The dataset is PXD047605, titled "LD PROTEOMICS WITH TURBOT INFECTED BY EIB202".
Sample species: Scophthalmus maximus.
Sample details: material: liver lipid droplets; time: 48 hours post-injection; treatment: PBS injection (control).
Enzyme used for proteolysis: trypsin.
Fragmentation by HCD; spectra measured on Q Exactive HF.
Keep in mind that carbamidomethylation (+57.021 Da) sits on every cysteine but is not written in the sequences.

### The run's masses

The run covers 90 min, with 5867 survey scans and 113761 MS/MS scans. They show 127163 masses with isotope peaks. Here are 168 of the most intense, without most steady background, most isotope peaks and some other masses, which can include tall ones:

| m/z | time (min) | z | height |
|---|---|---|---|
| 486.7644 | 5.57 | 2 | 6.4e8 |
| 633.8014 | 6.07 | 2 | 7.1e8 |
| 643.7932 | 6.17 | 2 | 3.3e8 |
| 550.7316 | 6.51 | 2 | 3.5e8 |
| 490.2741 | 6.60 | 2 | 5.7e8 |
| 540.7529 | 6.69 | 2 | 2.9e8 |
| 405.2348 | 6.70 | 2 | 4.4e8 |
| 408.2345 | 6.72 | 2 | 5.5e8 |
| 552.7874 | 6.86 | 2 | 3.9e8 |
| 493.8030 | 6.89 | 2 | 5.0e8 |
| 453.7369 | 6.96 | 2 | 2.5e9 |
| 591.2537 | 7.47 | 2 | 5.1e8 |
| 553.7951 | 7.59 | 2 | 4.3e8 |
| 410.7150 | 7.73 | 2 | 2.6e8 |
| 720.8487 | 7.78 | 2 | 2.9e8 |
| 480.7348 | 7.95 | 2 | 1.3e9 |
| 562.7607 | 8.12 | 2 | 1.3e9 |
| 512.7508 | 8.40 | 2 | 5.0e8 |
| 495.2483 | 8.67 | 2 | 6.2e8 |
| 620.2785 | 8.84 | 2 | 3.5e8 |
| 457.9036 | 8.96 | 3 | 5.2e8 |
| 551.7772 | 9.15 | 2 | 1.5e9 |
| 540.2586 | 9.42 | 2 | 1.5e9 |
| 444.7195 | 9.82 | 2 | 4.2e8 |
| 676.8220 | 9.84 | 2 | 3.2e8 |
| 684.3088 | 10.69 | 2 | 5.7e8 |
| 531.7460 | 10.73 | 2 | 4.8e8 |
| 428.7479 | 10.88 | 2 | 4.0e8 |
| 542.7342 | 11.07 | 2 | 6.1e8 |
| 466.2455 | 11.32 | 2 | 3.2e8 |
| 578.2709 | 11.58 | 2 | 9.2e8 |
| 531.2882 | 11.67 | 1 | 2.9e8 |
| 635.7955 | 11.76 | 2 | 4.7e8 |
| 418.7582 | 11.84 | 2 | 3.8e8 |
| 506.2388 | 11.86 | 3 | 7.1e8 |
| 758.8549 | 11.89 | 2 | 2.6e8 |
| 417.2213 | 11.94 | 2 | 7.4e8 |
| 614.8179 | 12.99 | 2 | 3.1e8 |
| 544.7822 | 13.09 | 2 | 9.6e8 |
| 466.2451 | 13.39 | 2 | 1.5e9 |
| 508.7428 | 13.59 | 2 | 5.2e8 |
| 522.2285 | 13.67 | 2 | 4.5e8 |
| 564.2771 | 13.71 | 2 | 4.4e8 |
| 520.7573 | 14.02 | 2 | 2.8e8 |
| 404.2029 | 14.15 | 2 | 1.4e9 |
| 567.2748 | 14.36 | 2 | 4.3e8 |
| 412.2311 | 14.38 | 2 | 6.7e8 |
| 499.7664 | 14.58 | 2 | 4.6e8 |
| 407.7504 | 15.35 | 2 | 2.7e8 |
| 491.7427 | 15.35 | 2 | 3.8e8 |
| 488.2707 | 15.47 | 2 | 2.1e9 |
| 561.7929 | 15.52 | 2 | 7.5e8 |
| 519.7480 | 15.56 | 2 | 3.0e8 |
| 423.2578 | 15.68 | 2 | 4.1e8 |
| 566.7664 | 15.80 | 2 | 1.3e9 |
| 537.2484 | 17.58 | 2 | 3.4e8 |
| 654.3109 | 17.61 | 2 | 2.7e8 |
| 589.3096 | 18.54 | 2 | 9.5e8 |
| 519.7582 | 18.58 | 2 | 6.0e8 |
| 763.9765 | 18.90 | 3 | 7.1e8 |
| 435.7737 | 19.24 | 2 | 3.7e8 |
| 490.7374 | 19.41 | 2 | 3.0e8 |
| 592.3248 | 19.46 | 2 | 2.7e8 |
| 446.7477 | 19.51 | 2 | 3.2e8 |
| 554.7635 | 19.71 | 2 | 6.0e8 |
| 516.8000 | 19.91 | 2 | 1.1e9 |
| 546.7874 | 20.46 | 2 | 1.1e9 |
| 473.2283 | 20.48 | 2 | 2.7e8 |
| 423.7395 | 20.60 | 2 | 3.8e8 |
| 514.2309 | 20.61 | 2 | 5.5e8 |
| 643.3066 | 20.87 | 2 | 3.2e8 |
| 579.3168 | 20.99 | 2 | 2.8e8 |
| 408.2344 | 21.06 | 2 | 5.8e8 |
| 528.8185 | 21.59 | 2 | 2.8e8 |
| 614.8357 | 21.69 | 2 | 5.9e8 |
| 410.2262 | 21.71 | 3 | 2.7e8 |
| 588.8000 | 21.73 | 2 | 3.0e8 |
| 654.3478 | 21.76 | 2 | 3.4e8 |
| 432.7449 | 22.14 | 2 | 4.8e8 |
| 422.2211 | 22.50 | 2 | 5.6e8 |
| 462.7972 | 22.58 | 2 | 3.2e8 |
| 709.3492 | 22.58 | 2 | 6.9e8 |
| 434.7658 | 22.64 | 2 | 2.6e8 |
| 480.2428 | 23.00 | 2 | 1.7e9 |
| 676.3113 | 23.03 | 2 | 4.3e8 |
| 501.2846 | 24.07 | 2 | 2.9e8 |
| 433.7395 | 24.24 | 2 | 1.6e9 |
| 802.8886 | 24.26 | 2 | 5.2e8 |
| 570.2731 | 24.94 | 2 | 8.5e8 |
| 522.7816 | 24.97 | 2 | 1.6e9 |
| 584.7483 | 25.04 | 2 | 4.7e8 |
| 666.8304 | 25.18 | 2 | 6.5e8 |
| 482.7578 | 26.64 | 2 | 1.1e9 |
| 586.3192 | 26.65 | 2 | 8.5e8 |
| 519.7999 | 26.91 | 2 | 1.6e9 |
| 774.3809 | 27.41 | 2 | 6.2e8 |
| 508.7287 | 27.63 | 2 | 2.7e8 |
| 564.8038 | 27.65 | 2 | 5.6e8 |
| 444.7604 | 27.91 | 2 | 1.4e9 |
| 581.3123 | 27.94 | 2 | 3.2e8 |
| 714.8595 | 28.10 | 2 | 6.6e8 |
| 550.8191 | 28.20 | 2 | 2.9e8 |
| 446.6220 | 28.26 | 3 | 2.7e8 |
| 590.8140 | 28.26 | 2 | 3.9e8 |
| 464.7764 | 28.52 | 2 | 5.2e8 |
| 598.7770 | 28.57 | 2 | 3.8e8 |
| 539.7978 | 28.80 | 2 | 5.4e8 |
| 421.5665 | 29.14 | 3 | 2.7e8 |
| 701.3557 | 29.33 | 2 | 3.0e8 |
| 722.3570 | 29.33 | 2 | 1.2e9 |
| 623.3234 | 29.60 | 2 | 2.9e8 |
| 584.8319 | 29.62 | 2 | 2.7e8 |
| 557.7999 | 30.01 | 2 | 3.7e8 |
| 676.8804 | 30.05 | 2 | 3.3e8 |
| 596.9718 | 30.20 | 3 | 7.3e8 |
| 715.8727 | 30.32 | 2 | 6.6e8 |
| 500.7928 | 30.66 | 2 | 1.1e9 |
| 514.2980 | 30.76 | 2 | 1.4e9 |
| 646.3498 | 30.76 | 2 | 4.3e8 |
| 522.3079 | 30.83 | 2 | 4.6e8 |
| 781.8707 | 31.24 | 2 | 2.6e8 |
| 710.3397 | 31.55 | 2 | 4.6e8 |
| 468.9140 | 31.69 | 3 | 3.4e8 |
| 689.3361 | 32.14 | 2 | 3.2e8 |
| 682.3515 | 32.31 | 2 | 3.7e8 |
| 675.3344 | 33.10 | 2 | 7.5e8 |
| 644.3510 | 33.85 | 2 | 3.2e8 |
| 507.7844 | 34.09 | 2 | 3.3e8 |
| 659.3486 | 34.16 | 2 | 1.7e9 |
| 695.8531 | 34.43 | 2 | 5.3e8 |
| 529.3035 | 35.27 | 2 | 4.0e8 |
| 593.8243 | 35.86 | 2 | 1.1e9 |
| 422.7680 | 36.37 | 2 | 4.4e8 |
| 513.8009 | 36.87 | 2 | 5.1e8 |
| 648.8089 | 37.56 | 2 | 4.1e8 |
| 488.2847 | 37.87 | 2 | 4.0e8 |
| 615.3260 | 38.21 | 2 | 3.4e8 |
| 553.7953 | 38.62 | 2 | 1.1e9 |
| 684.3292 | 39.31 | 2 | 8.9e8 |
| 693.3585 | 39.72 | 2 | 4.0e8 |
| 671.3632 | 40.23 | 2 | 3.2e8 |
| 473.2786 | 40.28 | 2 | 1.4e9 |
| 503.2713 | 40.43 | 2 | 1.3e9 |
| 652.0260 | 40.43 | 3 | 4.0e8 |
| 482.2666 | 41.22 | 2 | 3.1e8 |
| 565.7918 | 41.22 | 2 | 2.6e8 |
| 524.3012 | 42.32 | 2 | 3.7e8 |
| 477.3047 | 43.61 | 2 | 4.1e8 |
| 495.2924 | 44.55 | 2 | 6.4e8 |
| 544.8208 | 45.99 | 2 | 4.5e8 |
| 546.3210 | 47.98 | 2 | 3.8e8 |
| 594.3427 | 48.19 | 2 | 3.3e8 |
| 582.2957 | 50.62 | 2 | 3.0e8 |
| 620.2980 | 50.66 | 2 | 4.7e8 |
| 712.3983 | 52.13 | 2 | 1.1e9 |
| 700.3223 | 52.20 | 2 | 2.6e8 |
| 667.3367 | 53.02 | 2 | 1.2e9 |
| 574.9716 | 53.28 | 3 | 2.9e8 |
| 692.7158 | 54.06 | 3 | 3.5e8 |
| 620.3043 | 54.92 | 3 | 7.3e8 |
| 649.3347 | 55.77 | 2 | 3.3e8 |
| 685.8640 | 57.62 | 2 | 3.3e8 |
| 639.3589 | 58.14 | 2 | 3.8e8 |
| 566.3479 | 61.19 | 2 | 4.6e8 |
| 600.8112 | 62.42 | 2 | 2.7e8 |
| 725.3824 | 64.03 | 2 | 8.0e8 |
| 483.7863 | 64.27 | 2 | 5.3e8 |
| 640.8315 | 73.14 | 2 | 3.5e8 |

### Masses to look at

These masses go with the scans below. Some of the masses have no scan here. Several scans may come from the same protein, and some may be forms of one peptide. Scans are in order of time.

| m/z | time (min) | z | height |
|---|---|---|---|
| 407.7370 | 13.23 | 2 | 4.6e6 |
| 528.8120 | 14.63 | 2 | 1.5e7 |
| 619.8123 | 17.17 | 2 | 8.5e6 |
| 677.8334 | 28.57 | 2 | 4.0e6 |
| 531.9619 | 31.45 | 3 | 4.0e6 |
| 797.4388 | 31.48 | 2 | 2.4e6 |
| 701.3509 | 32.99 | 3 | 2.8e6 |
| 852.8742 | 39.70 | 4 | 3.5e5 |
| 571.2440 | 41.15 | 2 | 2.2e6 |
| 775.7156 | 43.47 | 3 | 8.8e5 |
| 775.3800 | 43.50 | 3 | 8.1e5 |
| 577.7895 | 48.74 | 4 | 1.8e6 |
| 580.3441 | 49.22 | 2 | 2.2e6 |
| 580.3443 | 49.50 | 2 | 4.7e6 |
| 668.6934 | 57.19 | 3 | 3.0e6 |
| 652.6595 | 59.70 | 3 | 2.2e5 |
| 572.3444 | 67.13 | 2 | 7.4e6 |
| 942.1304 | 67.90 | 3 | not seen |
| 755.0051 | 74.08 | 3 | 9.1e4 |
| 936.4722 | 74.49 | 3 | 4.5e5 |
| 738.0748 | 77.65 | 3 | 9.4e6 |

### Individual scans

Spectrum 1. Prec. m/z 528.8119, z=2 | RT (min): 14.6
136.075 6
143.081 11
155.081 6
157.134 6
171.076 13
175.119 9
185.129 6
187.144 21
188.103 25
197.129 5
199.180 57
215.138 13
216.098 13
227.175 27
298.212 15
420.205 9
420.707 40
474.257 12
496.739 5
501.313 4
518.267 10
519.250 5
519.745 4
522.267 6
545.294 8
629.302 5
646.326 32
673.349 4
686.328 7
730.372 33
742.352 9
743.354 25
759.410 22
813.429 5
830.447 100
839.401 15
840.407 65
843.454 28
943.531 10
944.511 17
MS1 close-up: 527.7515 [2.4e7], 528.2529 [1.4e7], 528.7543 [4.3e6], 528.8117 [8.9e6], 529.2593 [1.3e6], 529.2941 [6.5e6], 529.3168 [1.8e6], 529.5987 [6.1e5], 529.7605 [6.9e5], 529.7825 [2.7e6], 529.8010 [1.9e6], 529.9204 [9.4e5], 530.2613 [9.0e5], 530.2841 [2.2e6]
What it could be:
#1 IIAIQNTQR	high, 99%
Assignments:
y(7)	830.447
a(2)	199.180
y(5)	646.326
b(2)	227.175
NT-28 internal	188.103
y(6)	759.410
b(3)	298.212
NT internal	216.098
y(4)	518.267
y(8)	943.531
y(1)	175.119
IA-28 internal	157.134
IA internal	185.129
y(5)-17	629.302
Another precursor seems to contribute: ITIGQAPTEK, charge 2, m/z 529.29; its peaks: b(2) 215.138, y(4) 474.257, y(5) 545.294, y(6) 673.349, y(7) 730.372, y(8) 843.454

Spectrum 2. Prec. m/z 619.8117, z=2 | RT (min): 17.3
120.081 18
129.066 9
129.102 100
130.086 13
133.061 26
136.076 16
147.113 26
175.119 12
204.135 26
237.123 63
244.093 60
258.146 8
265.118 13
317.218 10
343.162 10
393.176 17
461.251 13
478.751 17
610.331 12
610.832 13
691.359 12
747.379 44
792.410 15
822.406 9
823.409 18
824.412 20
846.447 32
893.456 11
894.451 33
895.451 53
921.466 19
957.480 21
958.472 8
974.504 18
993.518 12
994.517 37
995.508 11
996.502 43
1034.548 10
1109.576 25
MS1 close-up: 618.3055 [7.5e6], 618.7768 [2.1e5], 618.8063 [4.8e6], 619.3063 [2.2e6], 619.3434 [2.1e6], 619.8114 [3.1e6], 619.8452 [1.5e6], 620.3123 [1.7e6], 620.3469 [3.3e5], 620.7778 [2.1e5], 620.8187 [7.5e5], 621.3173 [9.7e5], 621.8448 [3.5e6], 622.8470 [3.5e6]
What it could be:
#1 TYQVGTQWQK	high, 99%
Assignments:
y(1)-18	129.102
a(2)	237.123
y(6)	747.379
y(7)	846.447
y(1)	147.113
y(8)-17	957.480
y(8)	974.504
b(3)	393.176
y(8)-18^2	478.751
immonium Y	136.076
b(2)	265.118
y(3)	461.251
y(1)-17	130.086
y(2)-17	258.146
Another precursor seems to contribute: KLGFTGSTEIGK, charge 2, m/z 619.34; its peaks: y(2) 204.135, y(3) 317.218, y(7) 691.359, y(8) 792.410, b(9) 921.466, y(10) 996.502, b(10) 1034.548

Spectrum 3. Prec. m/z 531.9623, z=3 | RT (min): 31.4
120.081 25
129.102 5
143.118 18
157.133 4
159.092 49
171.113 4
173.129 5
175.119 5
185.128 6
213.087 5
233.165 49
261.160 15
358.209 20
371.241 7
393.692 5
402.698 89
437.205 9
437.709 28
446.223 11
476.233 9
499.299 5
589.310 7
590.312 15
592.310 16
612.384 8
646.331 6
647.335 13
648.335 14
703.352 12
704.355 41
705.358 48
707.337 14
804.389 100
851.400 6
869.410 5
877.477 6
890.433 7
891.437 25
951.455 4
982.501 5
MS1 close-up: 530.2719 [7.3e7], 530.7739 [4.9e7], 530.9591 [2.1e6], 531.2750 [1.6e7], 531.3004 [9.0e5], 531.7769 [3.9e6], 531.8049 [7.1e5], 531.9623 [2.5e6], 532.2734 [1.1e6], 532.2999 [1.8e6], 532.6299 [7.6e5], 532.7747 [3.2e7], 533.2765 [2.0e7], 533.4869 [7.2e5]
What it could be:
#1 RPGADVDASLLQPVR	fairly high, 90%
Assignments:
y(5)	612.384
y(3)	371.241
b(9)-18	851.400
b(10)	982.501
y(4)	499.299
b(9)	869.410
y(1)	175.119
Another precursor seems to contribute: IFPDSFPNK, charge 2, m/z 532.77; its peaks: b(2) 261.160, y(3) 358.209, y(5) 592.310, b(6) 707.337, b(7) 804.389, y(8) 951.455

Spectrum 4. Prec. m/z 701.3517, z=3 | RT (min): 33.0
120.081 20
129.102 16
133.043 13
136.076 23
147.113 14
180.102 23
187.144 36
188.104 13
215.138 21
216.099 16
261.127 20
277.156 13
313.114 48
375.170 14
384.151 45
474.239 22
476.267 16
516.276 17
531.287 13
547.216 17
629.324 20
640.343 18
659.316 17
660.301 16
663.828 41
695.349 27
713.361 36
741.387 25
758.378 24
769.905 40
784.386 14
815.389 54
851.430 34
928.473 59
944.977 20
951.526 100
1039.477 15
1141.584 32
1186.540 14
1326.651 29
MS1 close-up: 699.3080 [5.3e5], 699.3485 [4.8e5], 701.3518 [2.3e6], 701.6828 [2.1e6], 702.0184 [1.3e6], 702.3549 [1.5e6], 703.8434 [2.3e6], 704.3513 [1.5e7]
What it could be:
#1 QSNAYLVSCQPLTHLNEK	high, 99%
Assignments:
y(8)	951.526
b(3)-17	313.114
b(4)-17	384.151
y(11)^2	663.828
y(13)^2	769.905
LT-28 internal	187.144
y(12)^2	713.361
y(14)^2	851.430
y(11)	1326.651
precursor-18^3	695.349
y(6)	741.387
b(7)-18	758.378
immonium Y	136.076
LT internal	215.138
y(5)	640.343
b(5)-17	547.216
b(6)-18	659.316
y(1)-18	129.102
y(8)^2	476.267
b(6)-17	660.301
b(2)	216.099
y(1)	147.113
immonium C(cam)	133.043
YL internal	277.156
y(9)-18^2	531.287
a(2)	188.104

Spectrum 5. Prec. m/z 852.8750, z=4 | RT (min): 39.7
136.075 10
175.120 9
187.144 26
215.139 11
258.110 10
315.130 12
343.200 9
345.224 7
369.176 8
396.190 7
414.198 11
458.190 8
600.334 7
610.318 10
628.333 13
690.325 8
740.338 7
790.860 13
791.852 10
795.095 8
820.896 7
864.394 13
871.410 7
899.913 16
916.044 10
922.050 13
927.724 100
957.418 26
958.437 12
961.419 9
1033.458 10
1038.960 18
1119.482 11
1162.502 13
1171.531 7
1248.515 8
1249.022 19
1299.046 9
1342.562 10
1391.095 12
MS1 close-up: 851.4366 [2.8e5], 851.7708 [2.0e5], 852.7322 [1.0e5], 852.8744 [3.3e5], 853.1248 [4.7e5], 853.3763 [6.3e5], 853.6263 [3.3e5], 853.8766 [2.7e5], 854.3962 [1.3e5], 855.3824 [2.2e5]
What it could be:
#1 TIQEGVPSTGDSCYDAFTATHHEVDAEWER	high, 99%
Assignments:
y(24)^3	927.724
a(2)	187.144
y(16)^2	957.418
y(21)^2 M+1	1249.022
y(17)^2	1038.960
y(15)^2	899.913
y(14)^2	864.394
b(6)	628.333
y(19)^2	1162.502
y(13)^2	790.860
QEG internal	315.130
y(24)^2	1391.095
QEGV internal	414.198
b(2)	215.139
b(6)-18	610.318
y(23)^2	1342.562
QE internal	258.110
y(8)	1033.458
immonium Y	136.075
b(3)	343.200
y(22)^2	1299.046
y(1)	175.120
y(21)^2	1248.515
y(5)	690.325
PSTGD internal	458.190
y(12)^2	740.338
a(6)	600.334

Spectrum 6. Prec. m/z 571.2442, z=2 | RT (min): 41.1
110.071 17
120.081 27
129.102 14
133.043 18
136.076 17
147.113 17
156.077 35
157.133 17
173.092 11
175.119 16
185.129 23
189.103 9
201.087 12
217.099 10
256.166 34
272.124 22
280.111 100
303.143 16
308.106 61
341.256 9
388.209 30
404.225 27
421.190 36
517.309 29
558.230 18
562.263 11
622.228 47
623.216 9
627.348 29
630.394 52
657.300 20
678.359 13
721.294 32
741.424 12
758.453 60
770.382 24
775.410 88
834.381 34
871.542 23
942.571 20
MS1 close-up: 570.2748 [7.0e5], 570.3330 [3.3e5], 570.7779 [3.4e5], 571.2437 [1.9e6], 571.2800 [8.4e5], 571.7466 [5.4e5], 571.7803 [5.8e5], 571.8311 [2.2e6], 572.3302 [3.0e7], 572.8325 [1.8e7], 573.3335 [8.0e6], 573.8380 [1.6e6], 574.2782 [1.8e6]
What it could be:
#1 CFLVGM(+15.99)DFH	high, 99%
Assignments:
a(2)	280.111
b(2)	308.106
y(5)	622.228
b(3)	421.190
y(1)	156.077
y(7)	834.381
y(6)	721.294
immonium F	120.081
y(7)-64	770.382
y(6)-64	657.300
y(5)-64	558.230
a(1)	133.043
immonium H	110.071
y(2)	303.143

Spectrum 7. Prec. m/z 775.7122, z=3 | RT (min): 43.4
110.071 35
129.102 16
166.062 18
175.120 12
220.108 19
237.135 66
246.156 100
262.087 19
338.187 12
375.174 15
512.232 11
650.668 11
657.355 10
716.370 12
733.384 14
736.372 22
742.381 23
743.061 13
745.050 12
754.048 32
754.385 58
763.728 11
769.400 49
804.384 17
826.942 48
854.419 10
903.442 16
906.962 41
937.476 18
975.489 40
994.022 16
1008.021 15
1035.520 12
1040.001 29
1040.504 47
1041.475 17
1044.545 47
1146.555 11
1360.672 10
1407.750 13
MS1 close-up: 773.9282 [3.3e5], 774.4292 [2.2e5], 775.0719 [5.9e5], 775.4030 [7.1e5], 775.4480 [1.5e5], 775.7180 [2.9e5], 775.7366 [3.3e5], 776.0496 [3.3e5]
What it could be:
#1 M(+15.99)NIHCPIECLRPELLADAR at M+1	fairly high, 90%
Assignments:
y(2)	246.156
precursor-64^3 M+1	754.385
y(14)^2	826.942
b(17)^2 M+1	1040.504
y(15)^2	906.962
y(16)^2	975.489
immonium H	110.071
precursor-64^3	754.048
b(17)^2	1040.001
b(2)	262.087
b(3)	375.174
y(1)	175.120
y(16)^3	650.668
b(4)	512.232
y(11)^2	657.355

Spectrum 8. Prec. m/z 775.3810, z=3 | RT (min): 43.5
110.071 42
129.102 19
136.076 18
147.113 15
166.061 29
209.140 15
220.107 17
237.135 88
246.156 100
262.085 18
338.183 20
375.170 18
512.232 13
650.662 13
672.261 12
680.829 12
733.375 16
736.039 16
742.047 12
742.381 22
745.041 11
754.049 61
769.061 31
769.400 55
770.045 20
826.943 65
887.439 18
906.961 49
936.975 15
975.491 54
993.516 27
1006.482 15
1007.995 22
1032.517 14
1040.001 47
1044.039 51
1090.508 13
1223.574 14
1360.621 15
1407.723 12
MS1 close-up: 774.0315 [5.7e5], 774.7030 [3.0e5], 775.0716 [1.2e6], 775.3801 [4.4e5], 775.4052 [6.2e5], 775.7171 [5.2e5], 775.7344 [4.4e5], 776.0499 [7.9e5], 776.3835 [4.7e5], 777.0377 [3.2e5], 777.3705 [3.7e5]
What it could be:
#1 M(+15.99)NIHCPIECLRPELLADAR	fairly high, 90%
Assignments:
y(2)	246.156
y(14)^2	826.943
precursor-64^3	754.049
PIECLR internal	769.400
y(16)^2	975.491
y(15)^2	906.961
b(17)^2	1040.001
immonium H	110.071
b(2)	262.085
b(3)	375.170
b(4)	512.232
y(16)^3	650.662
b(5)	672.261

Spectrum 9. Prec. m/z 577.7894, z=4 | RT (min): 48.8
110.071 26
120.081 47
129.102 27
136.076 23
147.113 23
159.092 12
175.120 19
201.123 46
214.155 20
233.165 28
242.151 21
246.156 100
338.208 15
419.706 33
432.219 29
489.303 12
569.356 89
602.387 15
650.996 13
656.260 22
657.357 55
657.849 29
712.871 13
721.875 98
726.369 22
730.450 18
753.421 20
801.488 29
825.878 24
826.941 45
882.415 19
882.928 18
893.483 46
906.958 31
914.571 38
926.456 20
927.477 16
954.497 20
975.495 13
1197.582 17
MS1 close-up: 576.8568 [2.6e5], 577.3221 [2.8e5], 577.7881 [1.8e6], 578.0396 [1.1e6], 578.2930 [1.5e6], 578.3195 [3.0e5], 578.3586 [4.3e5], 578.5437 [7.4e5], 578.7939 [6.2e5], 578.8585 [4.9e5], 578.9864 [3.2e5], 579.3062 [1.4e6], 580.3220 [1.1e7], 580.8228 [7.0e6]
Compared with scan 8, this peptide measures about 15.99 Da lighter. The peaks in common include that scan's y(2), y(14)^2, y(15)^2 and y(16)^2. Shifted by that mass: scan 8's b(5) to 656.260.
What it could be:
#1 MNIHCPIECLRPELLADAR	high, 99%
Assignments:
y(2)	246.156
y(12)^2	721.875
y(11)^2	657.357
y(14)^2	826.941
y(15)^2	906.958
y(4)	432.219
immonium H	110.071
b(13)^2	825.878
y(18)^3	726.369
b(5)	656.260
b(14)^2	882.415
y(1)	175.120
y(12)-18^2	712.871
y(16)^2	975.495

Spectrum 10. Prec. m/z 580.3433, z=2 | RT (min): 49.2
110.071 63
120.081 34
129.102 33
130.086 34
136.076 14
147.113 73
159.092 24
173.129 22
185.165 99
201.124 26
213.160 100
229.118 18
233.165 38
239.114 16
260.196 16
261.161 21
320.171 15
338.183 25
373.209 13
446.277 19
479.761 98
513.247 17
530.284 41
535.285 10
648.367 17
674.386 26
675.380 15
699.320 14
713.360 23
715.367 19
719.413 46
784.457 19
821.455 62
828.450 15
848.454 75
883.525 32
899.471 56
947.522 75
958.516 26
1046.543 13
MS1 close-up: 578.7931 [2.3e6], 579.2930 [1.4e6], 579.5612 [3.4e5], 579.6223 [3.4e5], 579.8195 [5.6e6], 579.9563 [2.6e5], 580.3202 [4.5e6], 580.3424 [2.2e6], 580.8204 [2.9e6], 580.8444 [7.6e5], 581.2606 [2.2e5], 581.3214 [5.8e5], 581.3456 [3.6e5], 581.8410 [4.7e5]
What it could be:
#1 VLVEALM(+15.99)GALK	high, 99%
Assignments:
b(2)	213.160
a(2)	185.165
y(8)	848.454
y(9)	947.522
y(1)	147.113
y(7)	719.413
y(1)-17	130.086
y(1)-18	129.102
y(9)-64	883.525
y(8)-64	784.457
y(2)	260.196
y(5)	535.285
Another precursor seems to contribute: VTHFLDWIK, charge 2, m/z 579.82; its peaks: b(2) 201.124, b(3) 338.183, y(3) 446.277, y(5) 674.386, b(6) 713.360, y(6) 821.455, y(7) 958.516

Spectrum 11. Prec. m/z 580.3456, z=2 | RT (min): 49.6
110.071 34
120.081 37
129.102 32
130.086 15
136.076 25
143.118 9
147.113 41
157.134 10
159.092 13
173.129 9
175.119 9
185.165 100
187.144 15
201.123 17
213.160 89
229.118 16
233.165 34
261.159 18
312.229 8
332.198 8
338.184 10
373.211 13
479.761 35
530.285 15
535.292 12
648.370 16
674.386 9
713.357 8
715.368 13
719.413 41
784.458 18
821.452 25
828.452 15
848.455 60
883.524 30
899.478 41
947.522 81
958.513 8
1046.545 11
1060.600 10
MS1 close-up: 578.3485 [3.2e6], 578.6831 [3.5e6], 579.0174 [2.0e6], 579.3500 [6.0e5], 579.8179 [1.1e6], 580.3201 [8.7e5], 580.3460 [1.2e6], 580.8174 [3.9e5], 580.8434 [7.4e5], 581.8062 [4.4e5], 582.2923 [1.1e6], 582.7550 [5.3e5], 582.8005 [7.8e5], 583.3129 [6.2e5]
The same precursor as scan 10 and at about the same time. Recurring here: that scan's b(2), y(1), y(5), y(7), y(8) and y(9).
What it could be:
#1 VLVEALM(+15.99)GALK	fairly high, 90%
Assignments:
a(2)	185.165
b(2)	213.160
y(9)	947.522
y(8)	848.455
y(1)	147.113
y(7)	719.413
y(1)-18	129.102
y(9)-64	883.524
y(8)-64	784.458
VE internal	229.118
y(6)	648.370
y(1)-17	130.086
y(5)	535.292
y(10)	1060.600
b(3)	312.229
Another precursor seems to contribute: VTHFLDWIK, charge 2, m/z 579.82; its peaks: b(2) 201.123, b(3) 338.184, y(5) 674.386, b(6) 713.357, y(6) 821.452, y(7) 958.513

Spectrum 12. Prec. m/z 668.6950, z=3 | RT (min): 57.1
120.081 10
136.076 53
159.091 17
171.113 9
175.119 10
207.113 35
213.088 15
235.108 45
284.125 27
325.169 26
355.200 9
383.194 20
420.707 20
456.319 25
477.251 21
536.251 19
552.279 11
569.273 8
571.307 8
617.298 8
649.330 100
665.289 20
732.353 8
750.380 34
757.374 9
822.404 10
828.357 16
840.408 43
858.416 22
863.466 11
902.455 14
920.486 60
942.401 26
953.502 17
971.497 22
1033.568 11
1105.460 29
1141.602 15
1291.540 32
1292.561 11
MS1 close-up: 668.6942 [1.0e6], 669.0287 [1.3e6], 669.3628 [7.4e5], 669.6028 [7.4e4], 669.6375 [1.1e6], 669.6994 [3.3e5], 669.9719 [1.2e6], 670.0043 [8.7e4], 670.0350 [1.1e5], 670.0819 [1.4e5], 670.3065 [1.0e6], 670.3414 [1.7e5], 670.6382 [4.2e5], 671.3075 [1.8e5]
What it could be:
#1 LPDSATTATLIGLTPGANYK	fairly high, 90%
Assignments:
y(6)	649.330
y(9)	920.486
immonium Y	136.076
b(9)-18	840.408
y(7)	750.380
y(6)^2	325.169
b(9)	858.416
b(10)	971.497
b(10)-18	953.502
PD internal	213.088
b(12)	1141.602
y(10)	1033.568
y(5)	552.279
y(8)	863.466
IG internal	171.113
b(8)	757.374

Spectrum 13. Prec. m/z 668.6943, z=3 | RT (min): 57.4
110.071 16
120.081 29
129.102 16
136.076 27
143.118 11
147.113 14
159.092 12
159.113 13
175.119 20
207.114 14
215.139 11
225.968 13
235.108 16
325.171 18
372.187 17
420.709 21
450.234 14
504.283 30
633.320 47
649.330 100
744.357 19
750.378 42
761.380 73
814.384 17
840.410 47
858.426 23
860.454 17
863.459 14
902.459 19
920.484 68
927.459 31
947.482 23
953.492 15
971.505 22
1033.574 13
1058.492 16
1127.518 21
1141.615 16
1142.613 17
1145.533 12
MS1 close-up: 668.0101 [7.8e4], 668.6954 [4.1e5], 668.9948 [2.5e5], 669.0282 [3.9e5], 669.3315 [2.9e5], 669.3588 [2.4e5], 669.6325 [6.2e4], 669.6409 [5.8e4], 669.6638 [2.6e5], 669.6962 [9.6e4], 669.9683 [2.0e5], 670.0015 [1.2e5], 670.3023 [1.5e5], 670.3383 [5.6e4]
The same precursor as scan 12 and at about the same time. The peaks in common include scan 12's b(10), b(12), y(6), y(6)^2, y(7), y(8), y(9) and y(10).
What it could be:
#1 LPDSATTATLIGLTPGANYK	fairly high, 90%
Assignments:
y(6)	649.330
y(9)	920.484
b(9)-18	840.410
y(7)	750.378
immonium Y	136.076
b(9)	858.426
b(10)	971.505
y(9)-18	902.459
y(6)^2	325.171
b(12) M+1	1142.613
y(1)-18	129.102
b(12)	1141.615
b(10)-18	953.492
y(8)	863.459
y(1)	147.113
y(10)	1033.574
TL internal	215.139

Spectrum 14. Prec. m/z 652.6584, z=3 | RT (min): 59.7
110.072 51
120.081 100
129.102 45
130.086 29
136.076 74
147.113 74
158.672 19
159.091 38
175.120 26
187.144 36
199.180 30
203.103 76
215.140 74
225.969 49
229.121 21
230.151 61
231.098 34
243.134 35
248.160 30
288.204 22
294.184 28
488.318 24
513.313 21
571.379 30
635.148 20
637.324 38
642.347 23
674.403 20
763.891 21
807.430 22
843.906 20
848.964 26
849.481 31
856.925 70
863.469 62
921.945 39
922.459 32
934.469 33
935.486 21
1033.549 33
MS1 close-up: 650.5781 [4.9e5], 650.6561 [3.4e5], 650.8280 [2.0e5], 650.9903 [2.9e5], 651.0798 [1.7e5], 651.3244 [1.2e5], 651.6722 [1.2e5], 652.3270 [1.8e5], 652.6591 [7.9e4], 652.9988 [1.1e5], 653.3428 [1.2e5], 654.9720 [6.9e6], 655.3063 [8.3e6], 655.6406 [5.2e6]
What it could be: unknown

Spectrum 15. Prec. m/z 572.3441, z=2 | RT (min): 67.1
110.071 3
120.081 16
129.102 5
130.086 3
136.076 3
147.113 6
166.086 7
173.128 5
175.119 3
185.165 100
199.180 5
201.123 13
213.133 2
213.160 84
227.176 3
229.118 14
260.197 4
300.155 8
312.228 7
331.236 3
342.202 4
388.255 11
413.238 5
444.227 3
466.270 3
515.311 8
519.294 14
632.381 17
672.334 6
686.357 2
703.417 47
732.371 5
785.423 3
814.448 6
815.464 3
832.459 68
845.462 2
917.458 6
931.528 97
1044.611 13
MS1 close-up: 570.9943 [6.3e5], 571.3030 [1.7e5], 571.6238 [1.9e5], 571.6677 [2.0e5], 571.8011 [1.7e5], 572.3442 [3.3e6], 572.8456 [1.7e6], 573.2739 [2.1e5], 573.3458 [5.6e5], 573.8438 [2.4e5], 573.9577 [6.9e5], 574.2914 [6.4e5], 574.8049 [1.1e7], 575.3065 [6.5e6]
Relative to scan 10, the neutral mass is about 16.00 Da lighter. Shared peaks include that scan's b(2), y(1) and y(2). Moved by the same mass: that scan's y(5) to 519.294, y(7) to 703.417, y(8) to 832.459, y(9) to 931.528.
What it could be:
#1 VLVEALMGALK	high, 99%
Assignments:
a(2)	185.165
y(9)	931.528
b(2)	213.160
y(8)	832.459
y(7)	703.417
y(6)	632.381
y(5)	519.294
VE internal	229.118
y(10)	1044.611
VE-28 internal	201.123
y(4)	388.255
VEA internal	300.155
b(3)	312.228
y(8)-18	814.448
y(1)	147.113
y(1)-18	129.102
LVEA internal	413.238
LVE internal	342.202
y(2)	260.197
y(9)^2	466.270
y(3)	331.236
y(1)-17	130.086

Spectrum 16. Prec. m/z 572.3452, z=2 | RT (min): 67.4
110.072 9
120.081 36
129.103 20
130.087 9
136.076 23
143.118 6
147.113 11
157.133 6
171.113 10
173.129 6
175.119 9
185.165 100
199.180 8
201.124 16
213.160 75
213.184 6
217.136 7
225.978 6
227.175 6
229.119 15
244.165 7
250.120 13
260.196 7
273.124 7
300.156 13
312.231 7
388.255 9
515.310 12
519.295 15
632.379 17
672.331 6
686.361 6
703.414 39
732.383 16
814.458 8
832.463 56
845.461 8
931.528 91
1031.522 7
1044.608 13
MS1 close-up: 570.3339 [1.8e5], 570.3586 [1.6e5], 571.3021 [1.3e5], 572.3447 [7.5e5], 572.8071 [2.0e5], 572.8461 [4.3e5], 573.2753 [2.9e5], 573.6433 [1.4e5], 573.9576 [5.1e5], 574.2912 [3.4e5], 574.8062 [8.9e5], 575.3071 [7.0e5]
Same precursor as scan 15 and at about the same time. Shared peaks include that scan's y(2), y(4), y(5), y(6), y(7), y(8), y(9) and y(10).
What it could be:
#1 VLVEALMGALK	high, 99%
Assignments:
a(2)	185.165
y(9)	931.528
b(2)	213.160
y(8)	832.463
y(7)	703.414
y(1)-18	129.103
y(6)	632.379
VE-28 internal	201.124
VE internal	229.119
y(5)	519.295
VEA internal	300.156
y(10)	1044.608
y(1)	147.113
y(4)	388.255
y(1)-17	130.087
b(3)	312.231
y(2)	260.196

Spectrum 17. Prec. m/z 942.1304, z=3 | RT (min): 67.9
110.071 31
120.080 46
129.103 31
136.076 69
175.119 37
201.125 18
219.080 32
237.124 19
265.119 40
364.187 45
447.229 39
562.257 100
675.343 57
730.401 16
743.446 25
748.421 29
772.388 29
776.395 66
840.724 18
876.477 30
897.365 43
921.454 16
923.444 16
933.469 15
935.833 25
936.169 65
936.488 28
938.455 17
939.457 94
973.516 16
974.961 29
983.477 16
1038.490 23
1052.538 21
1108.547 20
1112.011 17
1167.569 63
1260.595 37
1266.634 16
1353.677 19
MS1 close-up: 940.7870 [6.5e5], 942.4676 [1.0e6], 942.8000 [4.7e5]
What it could be:
#1 TYVLTGLQPSTM(+15.99)YSVDIYTLN(+0.98)GNTR	fairly high, 95%
Assignments:
y(5)	562.257
y(8)	939.457
immonium Y	136.076
y(7)	776.395
y(10)	1167.569
y(6)	675.343
b(3)	364.187
b(2)	265.119
y(4)	447.229
y(1)	175.119
b(8)	876.477
y(17)^2	974.961
b(7)	748.421
y(9)	1052.538
a(2)	237.124
y(12)	1353.677
y(11)	1266.634
y(8)-18	921.454
b(7)-18	730.401

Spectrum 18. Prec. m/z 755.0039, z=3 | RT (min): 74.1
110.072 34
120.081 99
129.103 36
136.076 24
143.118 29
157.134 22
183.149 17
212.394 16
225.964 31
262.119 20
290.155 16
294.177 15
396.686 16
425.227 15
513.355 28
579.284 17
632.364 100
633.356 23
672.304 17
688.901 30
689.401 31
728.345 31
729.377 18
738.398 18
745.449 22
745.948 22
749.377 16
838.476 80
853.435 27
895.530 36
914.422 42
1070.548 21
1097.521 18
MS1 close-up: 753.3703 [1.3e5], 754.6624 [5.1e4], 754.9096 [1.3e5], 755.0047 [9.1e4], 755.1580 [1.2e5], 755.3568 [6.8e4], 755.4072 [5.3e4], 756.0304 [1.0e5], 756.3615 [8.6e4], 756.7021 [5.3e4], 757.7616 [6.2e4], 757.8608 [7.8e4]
What it could be: no confident match

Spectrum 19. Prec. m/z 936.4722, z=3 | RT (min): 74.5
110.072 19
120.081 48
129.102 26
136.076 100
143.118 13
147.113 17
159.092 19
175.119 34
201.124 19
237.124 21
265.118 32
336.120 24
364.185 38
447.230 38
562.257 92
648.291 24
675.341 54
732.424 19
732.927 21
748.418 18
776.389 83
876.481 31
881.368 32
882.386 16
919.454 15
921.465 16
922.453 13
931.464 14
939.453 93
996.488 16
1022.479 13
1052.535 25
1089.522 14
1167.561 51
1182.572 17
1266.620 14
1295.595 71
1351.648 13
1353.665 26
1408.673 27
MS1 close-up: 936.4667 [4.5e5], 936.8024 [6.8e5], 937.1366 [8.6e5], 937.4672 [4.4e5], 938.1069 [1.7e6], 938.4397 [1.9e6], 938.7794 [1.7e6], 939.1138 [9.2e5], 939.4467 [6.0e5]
Relative to scan 17, this peptide measures about 16.97 Da lighter. Shared peaks include that scan's b(2), b(3), b(7), b(8), y(1) and y(4).
What it could be:
#1 TYVLTGLQPSTMYSVDIYTLNGNTR	fairly high, 90%
Assignments:
immonium Y	136.076
b(3)	364.185
y(4)	447.230
y(1)	175.119
b(2)	265.118
b(8)	876.481
y(24)^2	1353.665
a(2)	237.124
b(7)	748.418

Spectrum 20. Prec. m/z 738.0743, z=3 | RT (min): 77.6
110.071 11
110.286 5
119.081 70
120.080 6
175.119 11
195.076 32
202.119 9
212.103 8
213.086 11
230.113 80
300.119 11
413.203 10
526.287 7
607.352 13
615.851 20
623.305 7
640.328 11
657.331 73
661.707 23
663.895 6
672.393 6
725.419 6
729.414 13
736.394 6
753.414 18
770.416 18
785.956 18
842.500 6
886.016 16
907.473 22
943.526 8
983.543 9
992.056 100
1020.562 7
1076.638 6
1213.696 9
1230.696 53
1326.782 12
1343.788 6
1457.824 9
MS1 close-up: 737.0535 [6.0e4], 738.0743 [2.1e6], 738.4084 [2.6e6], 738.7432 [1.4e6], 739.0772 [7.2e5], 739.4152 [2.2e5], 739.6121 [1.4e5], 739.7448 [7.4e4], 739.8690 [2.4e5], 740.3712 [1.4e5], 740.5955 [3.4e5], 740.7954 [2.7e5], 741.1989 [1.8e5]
What it could be:
#1 TQPDSLLNLPLLHLPGGVGDR	high, 99%
Assignments:
y(19)^2	992.056
b(2)	230.113
y(7)	657.331
y(12)	1230.696
y(19)^3	661.707
y(9)	907.473
y(12)^2	615.851
y(8)	770.416
y(15)^2	785.956
y(17)^2	886.016
y(14)^2	729.414
immonium H	110.071
y(1)	175.119
b(2)-17	213.086
PDS internal	300.119
PDSLLN internal	640.328
PDSL internal	413.203
y(14)	1457.824
y(19)-17^2	983.543
a(2)	202.119
y(18)^2	943.526
b(2)-18	212.103
PDSLL internal	526.287
y(10)	1020.562
y(13)	1343.788
y(16)^2	842.500
y(13)^2	672.393

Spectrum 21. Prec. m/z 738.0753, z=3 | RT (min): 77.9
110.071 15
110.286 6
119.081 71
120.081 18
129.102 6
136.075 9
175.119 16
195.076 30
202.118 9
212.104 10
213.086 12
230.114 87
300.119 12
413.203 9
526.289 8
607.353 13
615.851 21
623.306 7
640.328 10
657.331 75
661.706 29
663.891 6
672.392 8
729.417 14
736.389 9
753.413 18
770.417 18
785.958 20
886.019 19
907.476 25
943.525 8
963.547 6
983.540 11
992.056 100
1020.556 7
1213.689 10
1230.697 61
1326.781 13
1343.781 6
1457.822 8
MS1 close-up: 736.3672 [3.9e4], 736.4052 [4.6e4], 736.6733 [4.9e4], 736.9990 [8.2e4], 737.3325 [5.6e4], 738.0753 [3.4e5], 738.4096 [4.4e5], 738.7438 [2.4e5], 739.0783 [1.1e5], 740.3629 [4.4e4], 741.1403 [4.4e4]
The same precursor as scan 20 and at about the same time. Shared peaks include that scan's y(13)^2, y(14), y(14)^2, y(15)^2, y(17)^2, y(18)^2, y(19)^2 and y(19)^3.
What it could be:
#1 TQPDSLLNLPLLHLPGGVGDR	high, 99%
Assignments:
y(19)^2	992.056
b(2)	230.114
y(7)	657.331
y(12)	1230.697
y(19)^3	661.706
y(9)	907.476
y(12)^2	615.851
y(15)^2	785.958
y(17)^2	886.019
y(8)	770.417
y(1)	175.119
immonium H	110.071
y(14)^2	729.417
PDS internal	300.119
b(2)-17	213.086
y(19)-17^2	983.540
PDSLLN internal	640.328
b(2)-18	212.104
a(2)	202.118
PDSL internal	413.203
y(18)^2	943.525
y(14)	1457.822
y(13)^2	672.392
PDSLL internal	526.289
y(10)	1020.556
y(13)	1343.781

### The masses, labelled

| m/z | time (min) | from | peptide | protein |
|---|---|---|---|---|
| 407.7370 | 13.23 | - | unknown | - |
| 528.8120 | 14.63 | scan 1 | IIAIQNTQR | fn1b |
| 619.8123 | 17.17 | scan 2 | TYQVGTQWQK | fn1b |
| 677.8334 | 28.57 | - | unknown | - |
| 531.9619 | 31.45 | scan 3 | RPGADVDASLLQPVR | fn1b |
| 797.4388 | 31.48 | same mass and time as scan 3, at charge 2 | RPGADVDASLLQPVR | fn1b |
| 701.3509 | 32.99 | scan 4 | QSNAYLVSCQPLTHLNEK | fn1b |
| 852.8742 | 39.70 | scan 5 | TIQEGVPSTGDSCYDAFTATHHEVDAEWER | fn1b |
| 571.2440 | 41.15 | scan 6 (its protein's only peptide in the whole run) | CFLVGM(+15.99)DFH | trypsin (A0A8D3AIM7) (rests on one peptide) |
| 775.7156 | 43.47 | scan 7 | M(+15.99)NIHCPIECLRPELLADAR at M+1 | fn1b |
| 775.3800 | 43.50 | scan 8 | M(+15.99)NIHCPIECLRPELLADAR | fn1b |
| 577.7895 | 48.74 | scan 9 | MNIHCPIECLRPELLADAR | fn1b |
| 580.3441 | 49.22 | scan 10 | VLVEALM(+15.99)GALK | fn1b |
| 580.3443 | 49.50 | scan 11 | VLVEALM(+15.99)GALK | fn1b |
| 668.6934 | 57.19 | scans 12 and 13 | LPDSATTATLIGLTPGANYK | fn1b |
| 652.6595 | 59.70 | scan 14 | unknown | - |
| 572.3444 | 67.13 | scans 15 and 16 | VLVEALMGALK | fn1b |
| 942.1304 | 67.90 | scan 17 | TYVLTGLQPSTM(+15.99)YSVDIYTLN(+0.98)GNTR | fn1b |
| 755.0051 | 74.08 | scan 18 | unknown | - |
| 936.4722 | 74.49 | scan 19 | TYVLTGLQPSTMYSVDIYTLNGNTR | fn1b |
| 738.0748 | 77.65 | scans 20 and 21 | TQPDSLLNLPLLHLPGGVGDR | fn1b |

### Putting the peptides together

- Scans 1, 2, 3, 4, 5, 7, 8, 9, 10, 11, 12, 13, 15, 16, 17, 19, 20 and 21: 10 peptides of Fibronectin (fn1b, A0A8D3DTB3). These scans cover residues 1861-1885, 1970-1978, 1988-2008, 2121-2138, 2144-2174, 2187-2216, 2294-2303, 2328-2342 and 2351-2369 of its 2376 residues.